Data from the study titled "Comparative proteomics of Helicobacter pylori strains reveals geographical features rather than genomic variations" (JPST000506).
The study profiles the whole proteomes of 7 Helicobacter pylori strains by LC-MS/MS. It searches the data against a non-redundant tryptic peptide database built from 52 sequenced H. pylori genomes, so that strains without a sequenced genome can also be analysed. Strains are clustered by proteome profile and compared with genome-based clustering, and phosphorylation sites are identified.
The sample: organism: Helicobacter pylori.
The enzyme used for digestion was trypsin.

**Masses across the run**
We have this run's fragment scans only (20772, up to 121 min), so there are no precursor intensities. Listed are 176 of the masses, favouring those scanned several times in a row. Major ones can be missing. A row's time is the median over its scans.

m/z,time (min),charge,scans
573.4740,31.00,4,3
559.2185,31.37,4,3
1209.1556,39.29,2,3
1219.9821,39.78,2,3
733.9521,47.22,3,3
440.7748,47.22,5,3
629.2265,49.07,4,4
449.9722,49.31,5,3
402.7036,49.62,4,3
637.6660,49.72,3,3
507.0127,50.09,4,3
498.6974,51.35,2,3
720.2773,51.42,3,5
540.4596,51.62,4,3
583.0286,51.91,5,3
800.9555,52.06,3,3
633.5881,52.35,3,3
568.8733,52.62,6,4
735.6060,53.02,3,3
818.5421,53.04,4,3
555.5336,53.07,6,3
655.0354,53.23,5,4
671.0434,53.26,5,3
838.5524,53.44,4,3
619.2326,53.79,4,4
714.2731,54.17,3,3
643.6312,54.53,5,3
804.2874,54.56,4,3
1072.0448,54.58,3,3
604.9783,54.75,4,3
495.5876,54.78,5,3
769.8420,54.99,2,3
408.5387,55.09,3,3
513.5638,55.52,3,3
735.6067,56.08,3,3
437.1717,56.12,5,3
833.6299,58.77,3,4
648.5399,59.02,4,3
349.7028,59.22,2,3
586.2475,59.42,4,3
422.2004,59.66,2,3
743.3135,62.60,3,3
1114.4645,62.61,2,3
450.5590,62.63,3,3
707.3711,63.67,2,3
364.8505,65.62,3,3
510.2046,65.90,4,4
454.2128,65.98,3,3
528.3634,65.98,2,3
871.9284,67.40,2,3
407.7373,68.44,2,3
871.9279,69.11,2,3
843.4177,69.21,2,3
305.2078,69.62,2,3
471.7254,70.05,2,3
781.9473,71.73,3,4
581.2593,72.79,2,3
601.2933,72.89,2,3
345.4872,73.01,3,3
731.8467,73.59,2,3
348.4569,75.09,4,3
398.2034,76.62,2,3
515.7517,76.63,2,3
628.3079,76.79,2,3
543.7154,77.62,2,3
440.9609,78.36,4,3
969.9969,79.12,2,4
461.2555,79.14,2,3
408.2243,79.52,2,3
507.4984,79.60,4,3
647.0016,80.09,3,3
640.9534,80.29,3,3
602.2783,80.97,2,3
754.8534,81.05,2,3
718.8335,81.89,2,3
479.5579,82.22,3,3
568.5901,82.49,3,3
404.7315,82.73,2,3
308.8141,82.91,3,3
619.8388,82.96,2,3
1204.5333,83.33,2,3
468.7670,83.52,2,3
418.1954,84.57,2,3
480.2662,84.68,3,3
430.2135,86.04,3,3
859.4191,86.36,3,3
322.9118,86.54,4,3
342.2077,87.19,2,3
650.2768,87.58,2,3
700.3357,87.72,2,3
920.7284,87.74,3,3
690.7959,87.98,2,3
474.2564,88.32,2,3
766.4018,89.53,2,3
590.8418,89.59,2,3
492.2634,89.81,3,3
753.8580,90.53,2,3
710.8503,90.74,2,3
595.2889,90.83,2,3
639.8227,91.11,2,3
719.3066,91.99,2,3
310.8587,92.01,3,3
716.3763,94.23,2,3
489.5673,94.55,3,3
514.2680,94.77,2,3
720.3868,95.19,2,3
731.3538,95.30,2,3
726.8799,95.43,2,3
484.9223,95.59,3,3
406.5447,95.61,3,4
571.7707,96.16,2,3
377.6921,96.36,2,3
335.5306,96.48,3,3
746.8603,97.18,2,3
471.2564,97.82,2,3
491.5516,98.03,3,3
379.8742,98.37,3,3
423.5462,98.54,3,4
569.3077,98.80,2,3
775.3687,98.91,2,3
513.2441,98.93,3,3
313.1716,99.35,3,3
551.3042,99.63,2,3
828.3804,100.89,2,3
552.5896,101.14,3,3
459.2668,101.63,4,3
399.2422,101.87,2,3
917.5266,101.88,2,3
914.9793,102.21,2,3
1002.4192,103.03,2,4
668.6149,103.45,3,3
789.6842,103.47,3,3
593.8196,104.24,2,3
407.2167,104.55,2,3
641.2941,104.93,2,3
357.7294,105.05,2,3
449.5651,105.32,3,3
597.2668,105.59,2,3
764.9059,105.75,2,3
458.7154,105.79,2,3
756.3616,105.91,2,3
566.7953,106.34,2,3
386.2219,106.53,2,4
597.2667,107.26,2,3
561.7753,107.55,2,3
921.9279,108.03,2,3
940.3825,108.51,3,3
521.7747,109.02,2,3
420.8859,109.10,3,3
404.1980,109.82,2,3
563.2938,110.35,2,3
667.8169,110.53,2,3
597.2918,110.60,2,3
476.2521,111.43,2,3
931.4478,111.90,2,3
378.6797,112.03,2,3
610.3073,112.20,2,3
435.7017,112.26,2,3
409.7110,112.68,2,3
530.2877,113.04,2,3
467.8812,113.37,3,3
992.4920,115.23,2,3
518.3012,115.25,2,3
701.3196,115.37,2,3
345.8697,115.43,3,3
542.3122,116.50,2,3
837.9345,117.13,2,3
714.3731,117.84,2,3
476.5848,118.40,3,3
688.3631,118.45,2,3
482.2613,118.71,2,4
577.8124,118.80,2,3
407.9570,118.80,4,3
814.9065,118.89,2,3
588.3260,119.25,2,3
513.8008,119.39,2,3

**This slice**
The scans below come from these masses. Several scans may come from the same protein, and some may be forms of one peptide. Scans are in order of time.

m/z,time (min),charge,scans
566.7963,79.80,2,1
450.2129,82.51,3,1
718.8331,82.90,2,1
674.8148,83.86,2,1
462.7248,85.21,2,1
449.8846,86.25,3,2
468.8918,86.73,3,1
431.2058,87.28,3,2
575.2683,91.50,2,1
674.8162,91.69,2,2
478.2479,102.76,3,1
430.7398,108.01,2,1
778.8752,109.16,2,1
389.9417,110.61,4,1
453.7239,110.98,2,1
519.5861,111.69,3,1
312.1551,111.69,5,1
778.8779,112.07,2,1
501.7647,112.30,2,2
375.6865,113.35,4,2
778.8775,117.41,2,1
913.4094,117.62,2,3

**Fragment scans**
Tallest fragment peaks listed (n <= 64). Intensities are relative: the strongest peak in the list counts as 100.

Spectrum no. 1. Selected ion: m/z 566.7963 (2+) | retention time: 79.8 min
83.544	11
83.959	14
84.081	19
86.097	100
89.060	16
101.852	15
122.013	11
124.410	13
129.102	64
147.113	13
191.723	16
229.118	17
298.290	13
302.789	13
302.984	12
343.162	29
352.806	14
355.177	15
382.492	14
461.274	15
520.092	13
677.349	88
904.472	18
ID: LDNLSEK[Carbamidomethyl]EK, 0.25; else IDNLSEK[Carbamidomethyl]EK, 0.25; else LDNLSEKE[Carbamidomethyl]K, 0.20; else something else, 0.30
From: Cag pathogenicity island protein (cagA, Q8KZI6), if the peptide is right
Peak labels, assuming the first:
84.081: imm K-NH3
86.097: imm L/I
129.102: y1-H2O
147.113: y1
229.118: b2
343.162: b3
461.274: y3
677.349: y5
904.472: y7

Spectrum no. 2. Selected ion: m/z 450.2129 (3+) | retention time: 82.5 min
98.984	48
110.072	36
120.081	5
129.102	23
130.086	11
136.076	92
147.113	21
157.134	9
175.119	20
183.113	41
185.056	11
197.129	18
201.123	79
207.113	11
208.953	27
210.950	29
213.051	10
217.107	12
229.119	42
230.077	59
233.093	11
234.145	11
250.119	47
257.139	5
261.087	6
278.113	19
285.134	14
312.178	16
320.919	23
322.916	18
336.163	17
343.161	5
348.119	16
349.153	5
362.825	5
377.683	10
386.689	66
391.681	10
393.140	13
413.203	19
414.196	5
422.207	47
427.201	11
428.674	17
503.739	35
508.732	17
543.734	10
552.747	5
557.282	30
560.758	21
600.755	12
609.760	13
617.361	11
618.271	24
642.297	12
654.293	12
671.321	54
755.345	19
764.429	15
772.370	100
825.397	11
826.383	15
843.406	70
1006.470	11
ID: LDNYTTNNHTR, 0.98
From: a variant or close relative of Cag pathogenicity island protein (cagA, Q8KZI6)
Peak labels:
110.072: imm H
136.076: imm Y
175.119: y1
201.123: a2
229.119: b2
336.163: y8+++
343.161: b3
393.140: int(DNY)
413.203: y7-H2O++
422.207: y7++
503.739: y8++
560.758: y9++
609.760: y10-NH3++
618.271: y10++
825.397: y7-H2O
826.383: y7-NH3
843.406: y7
1006.470: y8

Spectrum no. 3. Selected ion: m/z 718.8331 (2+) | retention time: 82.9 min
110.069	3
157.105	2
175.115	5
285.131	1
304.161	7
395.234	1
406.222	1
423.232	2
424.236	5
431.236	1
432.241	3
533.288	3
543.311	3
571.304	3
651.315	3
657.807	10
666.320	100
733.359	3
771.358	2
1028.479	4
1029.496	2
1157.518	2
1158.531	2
ID: none found

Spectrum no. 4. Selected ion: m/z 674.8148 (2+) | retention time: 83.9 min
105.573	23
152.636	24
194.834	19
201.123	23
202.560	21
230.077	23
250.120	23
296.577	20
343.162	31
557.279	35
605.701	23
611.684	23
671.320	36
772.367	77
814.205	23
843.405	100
ID: LDNYATNSH[Carbamidomethyl]TR, 0.70; else something else, 0.30
From: Cag pathogenicity island protein (cagA, Q8KZI6), if the peptide is right
Peak labels:
201.123: a2
230.077: int(DN)
343.162: b3
557.279: y4
671.320: y5
772.367: y6
843.405: y7

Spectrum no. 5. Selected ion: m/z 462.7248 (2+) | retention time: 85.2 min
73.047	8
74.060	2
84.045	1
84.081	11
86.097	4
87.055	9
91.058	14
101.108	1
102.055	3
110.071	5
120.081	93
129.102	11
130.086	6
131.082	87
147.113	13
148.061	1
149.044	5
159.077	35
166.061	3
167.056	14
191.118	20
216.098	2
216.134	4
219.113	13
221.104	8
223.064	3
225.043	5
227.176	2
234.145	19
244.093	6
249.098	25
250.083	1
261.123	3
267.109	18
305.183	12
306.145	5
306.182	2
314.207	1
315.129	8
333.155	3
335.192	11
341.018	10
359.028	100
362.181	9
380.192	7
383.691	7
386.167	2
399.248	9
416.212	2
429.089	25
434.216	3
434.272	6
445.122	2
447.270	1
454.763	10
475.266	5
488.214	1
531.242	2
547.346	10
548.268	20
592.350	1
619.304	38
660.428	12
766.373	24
ID: SAFANEASK, 0.99
From: Purine-nucleoside phosphorylase (F7218_01345, A0A7K1NYV4)
Peak labels:
84.045: imm E-H2O
84.081: imm K-NH3
87.055: imm N
101.108: imm K
102.055: imm E
120.081: imm F
129.102: y1-H2O
130.086: y1-NH3
131.082: a2
147.113: y1
159.077: b2
191.118: int(AF-CO)
216.098: int(NE-CO)
216.134: y2-H2O
219.113: int(AF)
234.145: y2
244.093: int(NE)
305.183: y3
306.145: b3
315.129: int(ANE)
333.155: int(FAN)
383.691: y7++
386.167: int(ANEA)
416.212: y4-H2O
531.242: y5-NH3
548.268: y5
619.304: y6
766.373: y7

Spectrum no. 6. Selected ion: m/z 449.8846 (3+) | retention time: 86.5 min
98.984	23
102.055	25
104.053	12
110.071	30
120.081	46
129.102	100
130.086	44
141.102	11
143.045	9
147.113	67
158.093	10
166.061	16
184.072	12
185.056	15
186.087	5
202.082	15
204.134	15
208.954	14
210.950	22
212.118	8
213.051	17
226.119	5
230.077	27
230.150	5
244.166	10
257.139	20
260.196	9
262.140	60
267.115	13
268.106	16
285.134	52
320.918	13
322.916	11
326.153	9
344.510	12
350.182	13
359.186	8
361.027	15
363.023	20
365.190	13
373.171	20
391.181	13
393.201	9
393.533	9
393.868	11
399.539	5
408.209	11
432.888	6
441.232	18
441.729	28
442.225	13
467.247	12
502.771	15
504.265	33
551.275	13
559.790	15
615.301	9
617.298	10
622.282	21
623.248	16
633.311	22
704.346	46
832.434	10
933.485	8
ID: NDNATKAELEDK, 0.99
From: Chaperone protein DnaK (dnaK, P55994)
Peak labels:
102.055: imm E
129.102: y1-H2O
130.086: y1-NH3
147.113: y1
202.082: a2
213.051: b2-NH3
230.077: b2
262.140: y2
373.171: y3-H2O
391.181: y3
408.209: y7-NH3++
467.247: y8++
502.771: y9++
504.265: y4
551.275: y10-NH3++
559.790: y10++
615.301: y5-H2O
617.298: y11++
633.311: y5
704.346: y6
832.434: y7
933.485: y8

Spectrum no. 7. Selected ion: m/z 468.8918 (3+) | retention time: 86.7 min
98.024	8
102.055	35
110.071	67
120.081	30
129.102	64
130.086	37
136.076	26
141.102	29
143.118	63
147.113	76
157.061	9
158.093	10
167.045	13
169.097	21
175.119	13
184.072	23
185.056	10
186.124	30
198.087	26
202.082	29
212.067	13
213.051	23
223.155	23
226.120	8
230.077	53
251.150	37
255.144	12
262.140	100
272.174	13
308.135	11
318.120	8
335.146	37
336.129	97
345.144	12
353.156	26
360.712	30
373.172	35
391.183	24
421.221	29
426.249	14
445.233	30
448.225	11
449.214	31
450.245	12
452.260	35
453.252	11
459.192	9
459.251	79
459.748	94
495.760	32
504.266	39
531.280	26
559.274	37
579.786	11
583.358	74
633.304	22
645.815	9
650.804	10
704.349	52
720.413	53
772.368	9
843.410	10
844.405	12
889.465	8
Relative to scan 6, this peptide measures about 57.02 Da heavier. Recurring here: scan 6's b2, y1, y2, y3, y4, y5 and y6. Moved by the same mass, divided by the ion's charge: that scan's y7 to 889.465, y8++ to 495.760, y9++ to 531.280, y11++ to 645.815.
ID: NDNATK[Carbamidomethyl]AELEDK, 0.90
From: Chaperone protein DnaK (dnaK, P55994)
Peak labels:
102.055: imm E
129.102: y1-H2O
130.086: y1-NH3
147.113: y1
202.082: a2
212.067: b2-H2O
213.051: b2-NH3
230.077: b2
262.140: y2
373.172: y3-H2O
391.183: y3
445.233: y7++
495.760: y8++
504.266: y4
531.280: y9++
579.786: y10-NH3++
633.304: y5
645.815: y11++
704.349: y6
772.368: b7
889.465: y7

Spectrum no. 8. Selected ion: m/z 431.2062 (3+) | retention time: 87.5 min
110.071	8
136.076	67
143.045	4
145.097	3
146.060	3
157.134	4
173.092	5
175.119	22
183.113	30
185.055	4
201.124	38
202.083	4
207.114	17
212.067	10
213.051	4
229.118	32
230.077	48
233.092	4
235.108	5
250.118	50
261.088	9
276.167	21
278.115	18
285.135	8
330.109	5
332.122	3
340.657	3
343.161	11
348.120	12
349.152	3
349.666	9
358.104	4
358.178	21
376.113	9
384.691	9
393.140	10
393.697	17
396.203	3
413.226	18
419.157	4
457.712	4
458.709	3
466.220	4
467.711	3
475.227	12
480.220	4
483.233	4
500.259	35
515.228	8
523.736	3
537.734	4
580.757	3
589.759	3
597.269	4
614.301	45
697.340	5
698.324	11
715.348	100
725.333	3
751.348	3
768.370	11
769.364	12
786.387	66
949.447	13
ID: LDNYATNSHTR, 0.99
From: Cag pathogenicity island protein (cagA, Q8KZI6)
Peak labels:
110.071: imm H
136.076: imm Y
145.097: int(AT-CO)
173.092: int(AT)
175.119: y1
201.124: a2
202.083: int(NS)
207.114: y3++
229.118: b2
230.077: int(DN)
235.108: int(YA)
250.118: int(NY-CO)
276.167: y2
278.115: int(NY)
343.161: b3
349.152: int(NYA)
349.666: y6-NH3++
358.178: y6++
384.691: y7-H2O++
393.140: int(DNY)
393.697: y7++
396.203: y3-NH3
413.226: y3
466.220: y8-H2O++
475.227: y8++
483.233: y4-NH3
500.259: y4
523.736: y9-NH3++
580.757: y10-H2O++
589.759: y10++
597.269: y5-NH3
614.301: y5
697.340: y6-H2O
698.324: y6-NH3
715.348: y6
768.370: y7-H2O
769.364: y7-NH3
786.387: y7
949.447: y8

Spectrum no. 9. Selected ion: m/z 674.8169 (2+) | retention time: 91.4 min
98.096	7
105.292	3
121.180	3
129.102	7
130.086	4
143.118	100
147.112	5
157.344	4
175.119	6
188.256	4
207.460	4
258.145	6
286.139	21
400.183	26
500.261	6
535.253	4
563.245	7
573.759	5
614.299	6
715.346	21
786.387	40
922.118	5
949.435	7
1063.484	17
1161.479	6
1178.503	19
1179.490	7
Relative to scan 8, the neutral mass is about 57.02 Da heavier. Shared peaks include scan 8's y1, y4, y5, y6, y7 and y8. Moved by the same mass: scan 8's b2 to 286.139, b3 to 400.183.
ID: [Carbamidomethyl]-LDNYATNSHTR, 0.85; else something else, 0.15
From: Cag pathogenicity island protein (cagA, Q8KZI6)
Peak labels:
143.118: a1
175.119: y1
258.145: a2
286.139: b2
400.183: b3
500.261: y4
535.253: a4
563.245: b4
614.299: y5
715.346: y6
786.387: y7
949.435: y8
1063.484: y9
1161.479: y10-NH3
1178.503: y10

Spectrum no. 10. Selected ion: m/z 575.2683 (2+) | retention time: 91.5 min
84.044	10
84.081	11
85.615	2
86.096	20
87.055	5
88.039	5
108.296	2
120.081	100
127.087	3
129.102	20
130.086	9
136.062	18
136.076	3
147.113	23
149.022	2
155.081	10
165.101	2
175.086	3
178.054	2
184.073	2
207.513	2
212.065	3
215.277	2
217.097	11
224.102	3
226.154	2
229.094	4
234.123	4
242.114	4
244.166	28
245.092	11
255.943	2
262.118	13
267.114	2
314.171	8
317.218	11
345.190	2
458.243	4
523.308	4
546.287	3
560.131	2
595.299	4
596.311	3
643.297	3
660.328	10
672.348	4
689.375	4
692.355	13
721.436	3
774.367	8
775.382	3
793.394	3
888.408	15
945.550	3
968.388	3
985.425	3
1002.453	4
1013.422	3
ID: FNNNNNDGLK, 0.99
From: a variant or close relative of Cag pathogenicity island protein (cagA, Q8KZI6)
Peak labels:
84.081: imm K-NH3
86.096: imm L/I
87.055: imm N
88.039: imm D
120.081: imm F
129.102: y1-H2O
130.086: y1-NH3
147.113: y1
229.094: int(NN)
234.123: a2
245.092: b2-NH3
262.118: b2
317.218: y3
546.287: y5
643.297: y6-NH3
660.328: y6
774.367: y7
888.408: y8
985.425: b9-H2O
1002.453: y9

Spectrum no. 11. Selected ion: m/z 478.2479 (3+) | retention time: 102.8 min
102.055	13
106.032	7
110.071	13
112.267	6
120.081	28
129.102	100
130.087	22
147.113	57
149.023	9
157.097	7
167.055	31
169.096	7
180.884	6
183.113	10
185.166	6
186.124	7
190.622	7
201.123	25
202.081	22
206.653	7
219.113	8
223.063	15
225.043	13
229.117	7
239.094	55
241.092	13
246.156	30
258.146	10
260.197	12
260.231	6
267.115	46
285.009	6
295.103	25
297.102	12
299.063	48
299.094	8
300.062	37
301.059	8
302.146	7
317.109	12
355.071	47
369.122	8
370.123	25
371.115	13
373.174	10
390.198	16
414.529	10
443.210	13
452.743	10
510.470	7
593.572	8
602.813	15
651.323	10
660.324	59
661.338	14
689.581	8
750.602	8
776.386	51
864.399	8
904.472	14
ID: no confident match

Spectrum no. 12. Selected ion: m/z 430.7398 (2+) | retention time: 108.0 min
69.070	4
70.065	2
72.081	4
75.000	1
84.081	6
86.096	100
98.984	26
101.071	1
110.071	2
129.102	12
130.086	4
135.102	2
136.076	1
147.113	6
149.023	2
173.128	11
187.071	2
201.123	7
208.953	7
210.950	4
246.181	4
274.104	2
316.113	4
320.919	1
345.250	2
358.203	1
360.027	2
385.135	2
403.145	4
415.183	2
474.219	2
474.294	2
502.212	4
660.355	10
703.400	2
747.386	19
ID: LSGEEVVK, 0.70; else ISGEEVVK, 0.25
I/L variants: identical fragment masses.
From: tRNA dimethylallyltransferase (miaA, O25961)
Peak labels, assuming the first:
72.081: imm V
84.081: imm K-NH3
86.096: imm L/I
129.102: y1-H2O
130.086: y1-NH3
147.113: y1
173.128: a2
187.071: int(GE)
201.123: b2
246.181: y2
274.104: int(SGE)
316.113: int(GEE)
345.250: y3
403.145: int(SGEE)
415.183: int(GEEV)
474.294: y4
660.355: y6
747.386: y7

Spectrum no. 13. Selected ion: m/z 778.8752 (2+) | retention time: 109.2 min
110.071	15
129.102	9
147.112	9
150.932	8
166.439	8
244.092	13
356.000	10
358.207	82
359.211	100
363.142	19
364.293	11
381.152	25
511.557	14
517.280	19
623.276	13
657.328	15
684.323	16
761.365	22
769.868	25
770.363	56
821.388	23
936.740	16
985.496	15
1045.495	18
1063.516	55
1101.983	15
ID: ENHLEIHVH[Carbamidomethyl]DEK, 0.45; else ENHLEIHVHDE[Carbamidomethyl]K, 0.15; else ENHLEIHVHD[Carbamidomethyl]EK, 0.05; else something else, 0.35
The doubt is over which residue is modified.
From: Cytosol aminopeptidase (pepA, O25294), if the peptide is right
Peak labels, assuming the first:
110.071: imm H
129.102: y1-H2O
147.112: y1
244.092: b2
363.142: b3-H2O
381.152: b3
623.276: b5
657.328: y10++
684.323: y5
769.868: precursor-H2O++
770.363: precursor-NH3++
821.388: y6
1045.495: y8-H2O
1063.516: y8

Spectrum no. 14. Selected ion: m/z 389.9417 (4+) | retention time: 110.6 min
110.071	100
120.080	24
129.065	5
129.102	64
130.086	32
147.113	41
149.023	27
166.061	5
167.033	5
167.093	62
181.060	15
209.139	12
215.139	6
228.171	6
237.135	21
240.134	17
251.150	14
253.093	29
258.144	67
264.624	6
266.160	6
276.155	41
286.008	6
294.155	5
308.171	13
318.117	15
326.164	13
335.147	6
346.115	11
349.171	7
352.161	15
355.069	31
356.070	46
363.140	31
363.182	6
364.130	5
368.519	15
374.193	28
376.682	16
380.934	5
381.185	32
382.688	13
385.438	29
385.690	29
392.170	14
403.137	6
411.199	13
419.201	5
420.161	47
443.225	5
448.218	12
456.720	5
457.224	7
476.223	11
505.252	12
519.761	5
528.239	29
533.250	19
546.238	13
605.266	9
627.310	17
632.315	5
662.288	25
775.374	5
ID: [Carbamidomethyl]-ENHLEIHVHDEK, 0.20; else ENH[Carbamidomethyl]LEIHVHDEK, 0.10; else something else, 0.70
The doubt is over which residue is modified.
From: Cytosol aminopeptidase (pepA, O25294), if the peptide is right
Peak labels, assuming the first:
110.071: imm H
129.102: y1-H2O
130.086: y1-NH3
147.113: y1
209.139: int(HV-CO)
237.135: int(HV)
251.150: int(HL)
253.093: int(HD)
258.144: y2-H2O
264.624: y4++
276.155: y2
352.161: int(VHD)
374.193: int(HVH)
382.688: y6++
385.438: precursor-H2O++++
385.690: precursor-H2O++++ isotope
420.161: b3-H2O
456.720: b7-H2O++
528.239: y4
533.250: b4-H2O
627.310: y5
662.288: b5-H2O
775.374: b6-H2O

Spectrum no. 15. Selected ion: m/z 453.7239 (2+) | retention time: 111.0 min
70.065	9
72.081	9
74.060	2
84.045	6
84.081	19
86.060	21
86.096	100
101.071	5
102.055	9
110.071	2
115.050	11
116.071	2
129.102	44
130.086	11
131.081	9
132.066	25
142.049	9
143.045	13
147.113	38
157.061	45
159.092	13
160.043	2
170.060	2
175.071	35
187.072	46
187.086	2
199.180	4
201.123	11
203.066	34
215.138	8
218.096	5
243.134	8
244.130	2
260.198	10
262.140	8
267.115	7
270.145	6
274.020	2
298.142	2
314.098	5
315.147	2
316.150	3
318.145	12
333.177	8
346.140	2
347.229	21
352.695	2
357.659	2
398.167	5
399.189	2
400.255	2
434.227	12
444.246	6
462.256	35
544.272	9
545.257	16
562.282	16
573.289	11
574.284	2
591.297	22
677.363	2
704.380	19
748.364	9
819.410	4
ID: SDLEDSIK, 0.99
From: Cag pathogenicity island protein (cagA, Q8KZI6) (or a close relative)
Peak labels:
84.045: imm E-H2O
84.081: imm K-NH3
86.096: imm L/I
102.055: imm E
129.102: y1-H2O
130.086: y1-NH3
147.113: y1
175.071: a2
201.123: int(SI)
203.066: b2
215.138: int(LE-CO)
243.134: int(LE)
260.198: y2
298.142: b3-H2O
316.150: b3
347.229: y3
352.695: y6++
444.246: y4-H2O
462.256: y4
573.289: y5-H2O
591.297: y5
704.380: y6
819.410: y7

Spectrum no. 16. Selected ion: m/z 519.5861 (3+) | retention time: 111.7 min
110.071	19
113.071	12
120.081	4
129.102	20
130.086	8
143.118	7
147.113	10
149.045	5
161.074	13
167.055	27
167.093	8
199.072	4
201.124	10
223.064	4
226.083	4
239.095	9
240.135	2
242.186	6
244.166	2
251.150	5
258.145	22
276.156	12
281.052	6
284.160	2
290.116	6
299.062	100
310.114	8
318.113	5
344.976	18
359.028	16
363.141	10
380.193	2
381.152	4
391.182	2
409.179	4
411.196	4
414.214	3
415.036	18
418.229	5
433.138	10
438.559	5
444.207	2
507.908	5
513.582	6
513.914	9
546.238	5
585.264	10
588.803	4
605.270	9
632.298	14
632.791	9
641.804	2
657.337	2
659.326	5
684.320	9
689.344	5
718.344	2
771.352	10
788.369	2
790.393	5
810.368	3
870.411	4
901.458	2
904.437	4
ID: ENHLEIHVH[Carbamidomethyl]DEK, 0.90
From: Cytosol aminopeptidase (pepA, O25294)
Peak labels:
110.071: imm H
129.102: y1-H2O
130.086: y1-NH3
147.113: y1
226.083: b2-H2O
258.145: y2-H2O
276.156: y2
363.141: b3-H2O
380.193: int(HLE)
381.152: b3
391.182: y3
411.196: y6++
438.559: y10+++
513.582: precursor-H2O+++
513.914: precursor-NH3+++
546.238: int(HVH[Carbamidomethyl]D)
585.264: y4
588.803: y9++
605.270: b5-H2O
632.298: b10-H2O++
632.791: b10-NH3++
657.337: y10++
718.344: b6-H2O

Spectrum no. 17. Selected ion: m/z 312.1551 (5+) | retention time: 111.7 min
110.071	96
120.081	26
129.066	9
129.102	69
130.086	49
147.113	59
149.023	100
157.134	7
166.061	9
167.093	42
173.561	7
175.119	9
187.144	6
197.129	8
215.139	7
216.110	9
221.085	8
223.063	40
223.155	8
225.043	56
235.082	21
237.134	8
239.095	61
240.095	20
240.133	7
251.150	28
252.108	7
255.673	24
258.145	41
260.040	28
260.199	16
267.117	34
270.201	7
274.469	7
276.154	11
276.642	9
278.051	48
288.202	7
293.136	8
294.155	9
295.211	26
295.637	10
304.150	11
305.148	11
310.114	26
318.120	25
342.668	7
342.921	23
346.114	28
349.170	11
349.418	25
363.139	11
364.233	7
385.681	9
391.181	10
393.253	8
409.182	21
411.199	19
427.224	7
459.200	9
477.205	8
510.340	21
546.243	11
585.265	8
The same neutral mass as scan 16, in a different charge state and at about the same time. Shared peaks include that scan's y1, y2, y3, y4 and y6++.
ID: ENHLEIHVH[Carbamidomethyl]DEK, 0.70; else something else, 0.30
From: Cytosol aminopeptidase (pepA, O25294), if the peptide is right
Peak labels:
110.071: imm H
129.102: y1-H2O
130.086: y1-NH3
147.113: y1
258.145: y2-H2O
274.469: y6+++
276.154: y2
293.136: y4++
342.668: y5++
363.139: b3-H2O
391.181: y3
409.182: int(VH[Carbamidomethyl]D)
411.199: y6++
477.205: b4-NH3
546.243: int(HVH[Carbamidomethyl]D)
585.265: y4

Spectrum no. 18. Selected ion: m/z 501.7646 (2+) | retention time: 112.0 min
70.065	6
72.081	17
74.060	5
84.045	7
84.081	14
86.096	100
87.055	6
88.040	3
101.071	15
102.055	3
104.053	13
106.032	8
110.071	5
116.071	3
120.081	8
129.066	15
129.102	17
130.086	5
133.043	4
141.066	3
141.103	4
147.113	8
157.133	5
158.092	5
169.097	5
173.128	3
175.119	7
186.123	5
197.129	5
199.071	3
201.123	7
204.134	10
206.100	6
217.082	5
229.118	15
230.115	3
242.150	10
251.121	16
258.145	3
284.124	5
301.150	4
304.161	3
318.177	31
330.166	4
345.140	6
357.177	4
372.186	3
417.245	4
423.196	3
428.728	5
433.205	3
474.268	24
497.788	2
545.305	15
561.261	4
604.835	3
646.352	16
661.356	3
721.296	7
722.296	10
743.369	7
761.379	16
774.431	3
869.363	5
ID: [Carbamidomethyl]-ALSQEEIR, 0.75; else something else, 0.25
From: a variant or close relative of Cag pathogenicity island protein (cagA, Q8KZI6), if the peptide is right
Peak labels:
84.045: imm E-H2O
86.096: imm L/I
101.071: a1
102.055: imm E
129.066: b1
158.092: y1-NH3
175.119: y1
242.150: b2
345.140: int(SQE)
372.186: y6-H2O++
417.245: y3
428.728: y7-H2O++
743.369: y6-H2O
761.379: y6

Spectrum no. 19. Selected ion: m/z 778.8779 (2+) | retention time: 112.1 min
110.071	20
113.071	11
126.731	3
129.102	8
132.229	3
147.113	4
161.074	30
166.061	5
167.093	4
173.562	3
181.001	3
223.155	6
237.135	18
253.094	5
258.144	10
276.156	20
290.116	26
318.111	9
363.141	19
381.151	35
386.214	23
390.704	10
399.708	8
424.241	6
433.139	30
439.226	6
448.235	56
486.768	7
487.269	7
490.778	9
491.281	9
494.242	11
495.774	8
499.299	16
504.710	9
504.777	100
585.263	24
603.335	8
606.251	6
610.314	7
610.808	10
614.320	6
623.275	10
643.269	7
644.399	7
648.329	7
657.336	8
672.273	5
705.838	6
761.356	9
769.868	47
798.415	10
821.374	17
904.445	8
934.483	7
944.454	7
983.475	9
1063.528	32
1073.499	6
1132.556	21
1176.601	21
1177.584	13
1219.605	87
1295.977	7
Same neutral mass as scan 16, at another charge and at about the same time. Shared peaks include that scan's b3, y1, y2, y4 and y10++.
ID: ENHLEIHVH[Carbamidomethyl]DEK, 0.60; else ENHLEIHVHD[Carbamidomethyl]EK, 0.10; else something else, 0.30
The doubt is over which residue is modified.
From: Cytosol aminopeptidase (pepA, O25294), if the peptide is right
Peak labels, assuming the first:
110.071: imm H
129.102: y1-H2O
147.113: y1
258.144: y2-H2O
276.156: y2
363.141: b3-H2O
381.151: b3
494.242: b4
585.263: y4
606.251: b5-NH3
623.275: b5
648.329: y10-H2O++
657.336: y10++
705.838: y11-NH3++
769.868: precursor-H2O++
821.374: y6
934.483: y7
1063.528: y8
1176.601: y9

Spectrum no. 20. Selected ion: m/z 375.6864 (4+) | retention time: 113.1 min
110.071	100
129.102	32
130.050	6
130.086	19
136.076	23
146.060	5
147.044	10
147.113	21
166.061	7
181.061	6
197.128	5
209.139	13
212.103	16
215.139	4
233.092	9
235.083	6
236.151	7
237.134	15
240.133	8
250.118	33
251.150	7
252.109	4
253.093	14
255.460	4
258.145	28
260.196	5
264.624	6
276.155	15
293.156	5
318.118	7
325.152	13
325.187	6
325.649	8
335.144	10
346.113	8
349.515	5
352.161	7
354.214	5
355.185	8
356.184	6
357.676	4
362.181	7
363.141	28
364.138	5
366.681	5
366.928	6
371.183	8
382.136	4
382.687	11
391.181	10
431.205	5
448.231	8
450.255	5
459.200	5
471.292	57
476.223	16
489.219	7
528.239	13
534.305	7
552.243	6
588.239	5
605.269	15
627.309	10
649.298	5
Against scan 16, the neutral mass is about 57.02 Da lighter. Recurring here: scan 16's y1, y2 and y3. Shifted by that mass, divided by the ion's charge: scan 16's y4 to 528.239, y6++ to 382.687.
ID: ENHLEIHVHDEK, 0.99
From: Cytosol aminopeptidase (pepA, O25294)
Peak labels:
110.071: imm H
129.102: y1-H2O
130.086: y1-NH3
147.113: y1
209.139: int(HV-CO)
237.134: int(HV)
251.150: int(HL)
252.109: int(NH)
253.093: int(HD)
255.460: y6+++
258.145: y2-H2O
264.624: y4++
276.155: y2
293.156: y7+++
352.161: int(VHD)
363.141: b3-H2O
371.183: precursor-H2O++++
382.136: int(HDE)
382.687: y6++
391.181: y3
476.223: b4-H2O
489.219: int(HVHD)
528.239: y4
605.269: b5-H2O
627.309: y5

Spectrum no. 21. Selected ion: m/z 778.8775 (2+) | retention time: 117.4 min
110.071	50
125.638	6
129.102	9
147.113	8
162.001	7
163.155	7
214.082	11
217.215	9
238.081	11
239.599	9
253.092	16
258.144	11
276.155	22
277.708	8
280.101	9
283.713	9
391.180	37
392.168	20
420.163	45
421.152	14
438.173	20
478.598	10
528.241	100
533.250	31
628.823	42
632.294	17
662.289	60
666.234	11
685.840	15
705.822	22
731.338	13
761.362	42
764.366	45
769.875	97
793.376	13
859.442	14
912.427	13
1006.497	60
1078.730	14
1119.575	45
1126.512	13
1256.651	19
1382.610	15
ID: [Carbamidomethyl]-ENHLEIHVHDEK, 0.45; else E[Carbamidomethyl]NHLEIHVHDEK, 0.45
The doubt is over which residue is modified.
From: Cytosol aminopeptidase (pepA, O25294)
Peak labels, assuming the first:
110.071: imm H
129.102: y1-H2O
147.113: y1
253.092: int(HD)
258.144: y2-H2O
276.155: y2
391.180: y3
420.163: b3-H2O
421.152: b3-NH3
438.173: b3
528.241: y4
533.250: b4-H2O
628.823: y10++
632.294: b10-H2O++
662.289: b5-H2O
685.840: y11++
705.822: b11++
764.366: y6
769.875: precursor-H2O++
793.376: b6
859.442: y7-H2O
912.427: b7-H2O
1006.497: y8
1119.575: y9
1256.651: y10

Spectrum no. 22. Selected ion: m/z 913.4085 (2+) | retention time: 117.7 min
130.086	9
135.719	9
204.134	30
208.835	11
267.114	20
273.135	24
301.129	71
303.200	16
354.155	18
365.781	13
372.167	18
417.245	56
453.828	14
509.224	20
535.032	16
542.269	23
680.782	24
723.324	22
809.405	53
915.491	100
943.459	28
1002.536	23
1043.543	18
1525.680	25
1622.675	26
ID: WNANSGGLC[Carbamidomethyl]GAFKDEIS, 0.35; else something else, 0.65
From: Adhesin-binding fucosylated histo-blood group antigen (babA, Q1HW14), if the peptide is right
Peak labels:
273.135: a2
301.129: b2
354.155: b3-H2O
372.167: b3
809.405: y7
1525.680: y15

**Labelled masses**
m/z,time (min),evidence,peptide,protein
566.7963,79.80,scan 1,LDNLSEK[Carbamidomethyl]EK (only a guess),"cagA, if the peptide is right"
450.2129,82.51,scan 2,LDNYTTNNHTR,a variant or close relative of cagA
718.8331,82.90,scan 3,unlabelled,-
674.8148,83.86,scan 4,LDNYATNSH[Carbamidomethyl]TR (uncertain),"cagA, if the peptide is right"
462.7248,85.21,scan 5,SAFANEASK,Purine-nucleoside phosphorylase (A0A7K1NYV4)
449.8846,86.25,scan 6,NDNATKAELEDK,dnaK
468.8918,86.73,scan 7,NDNATK[Carbamidomethyl]AELEDK,dnaK
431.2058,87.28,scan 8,LDNYATNSHTR,cagA
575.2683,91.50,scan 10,FNNNNNDGLK,a variant or close relative of cagA
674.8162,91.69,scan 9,[Carbamidomethyl]-LDNYATNSHTR,cagA
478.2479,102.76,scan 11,unlabelled,-
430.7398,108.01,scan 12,LSGEEVVK (I or L uncertain),miaA
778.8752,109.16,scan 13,ENHLEIHVH[Carbamidomethyl]DEK (only a guess),"pepA, if the peptide is right"
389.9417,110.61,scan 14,[Carbamidomethyl]-ENHLEIHVHDEK (only a guess),"pepA, if the peptide is right"
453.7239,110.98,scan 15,SDLEDSIK,cagA (or a close relative)
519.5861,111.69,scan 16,ENHLEIHVH[Carbamidomethyl]DEK,pepA
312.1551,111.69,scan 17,ENHLEIHVH[Carbamidomethyl]DEK (uncertain),"pepA, if the peptide is right"
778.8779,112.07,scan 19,ENHLEIHVH[Carbamidomethyl]DEK (uncertain),"pepA, if the peptide is right"
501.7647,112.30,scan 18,[Carbamidomethyl]-ALSQEEIR (uncertain),"a variant or close relative of cagA, if the peptide is right"
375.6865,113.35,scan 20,ENHLEIHVHDEK,pepA
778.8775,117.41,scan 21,[Carbamidomethyl]-ENHLEIHVHDEK (site uncertain),pepA
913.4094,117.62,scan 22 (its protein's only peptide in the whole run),WNANSGGLC[Carbamidomethyl]GAFKDEIS (only a guess),"babA, if the peptide is right (rests on one peptide)"

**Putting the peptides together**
- Scans 2, 8, 9, 10 and 15: 4 peptides of Cag pathogenicity island protein (cagA, Q8KZI6) or of its close relatives. Scans 1, 4 and 18 may belong here too.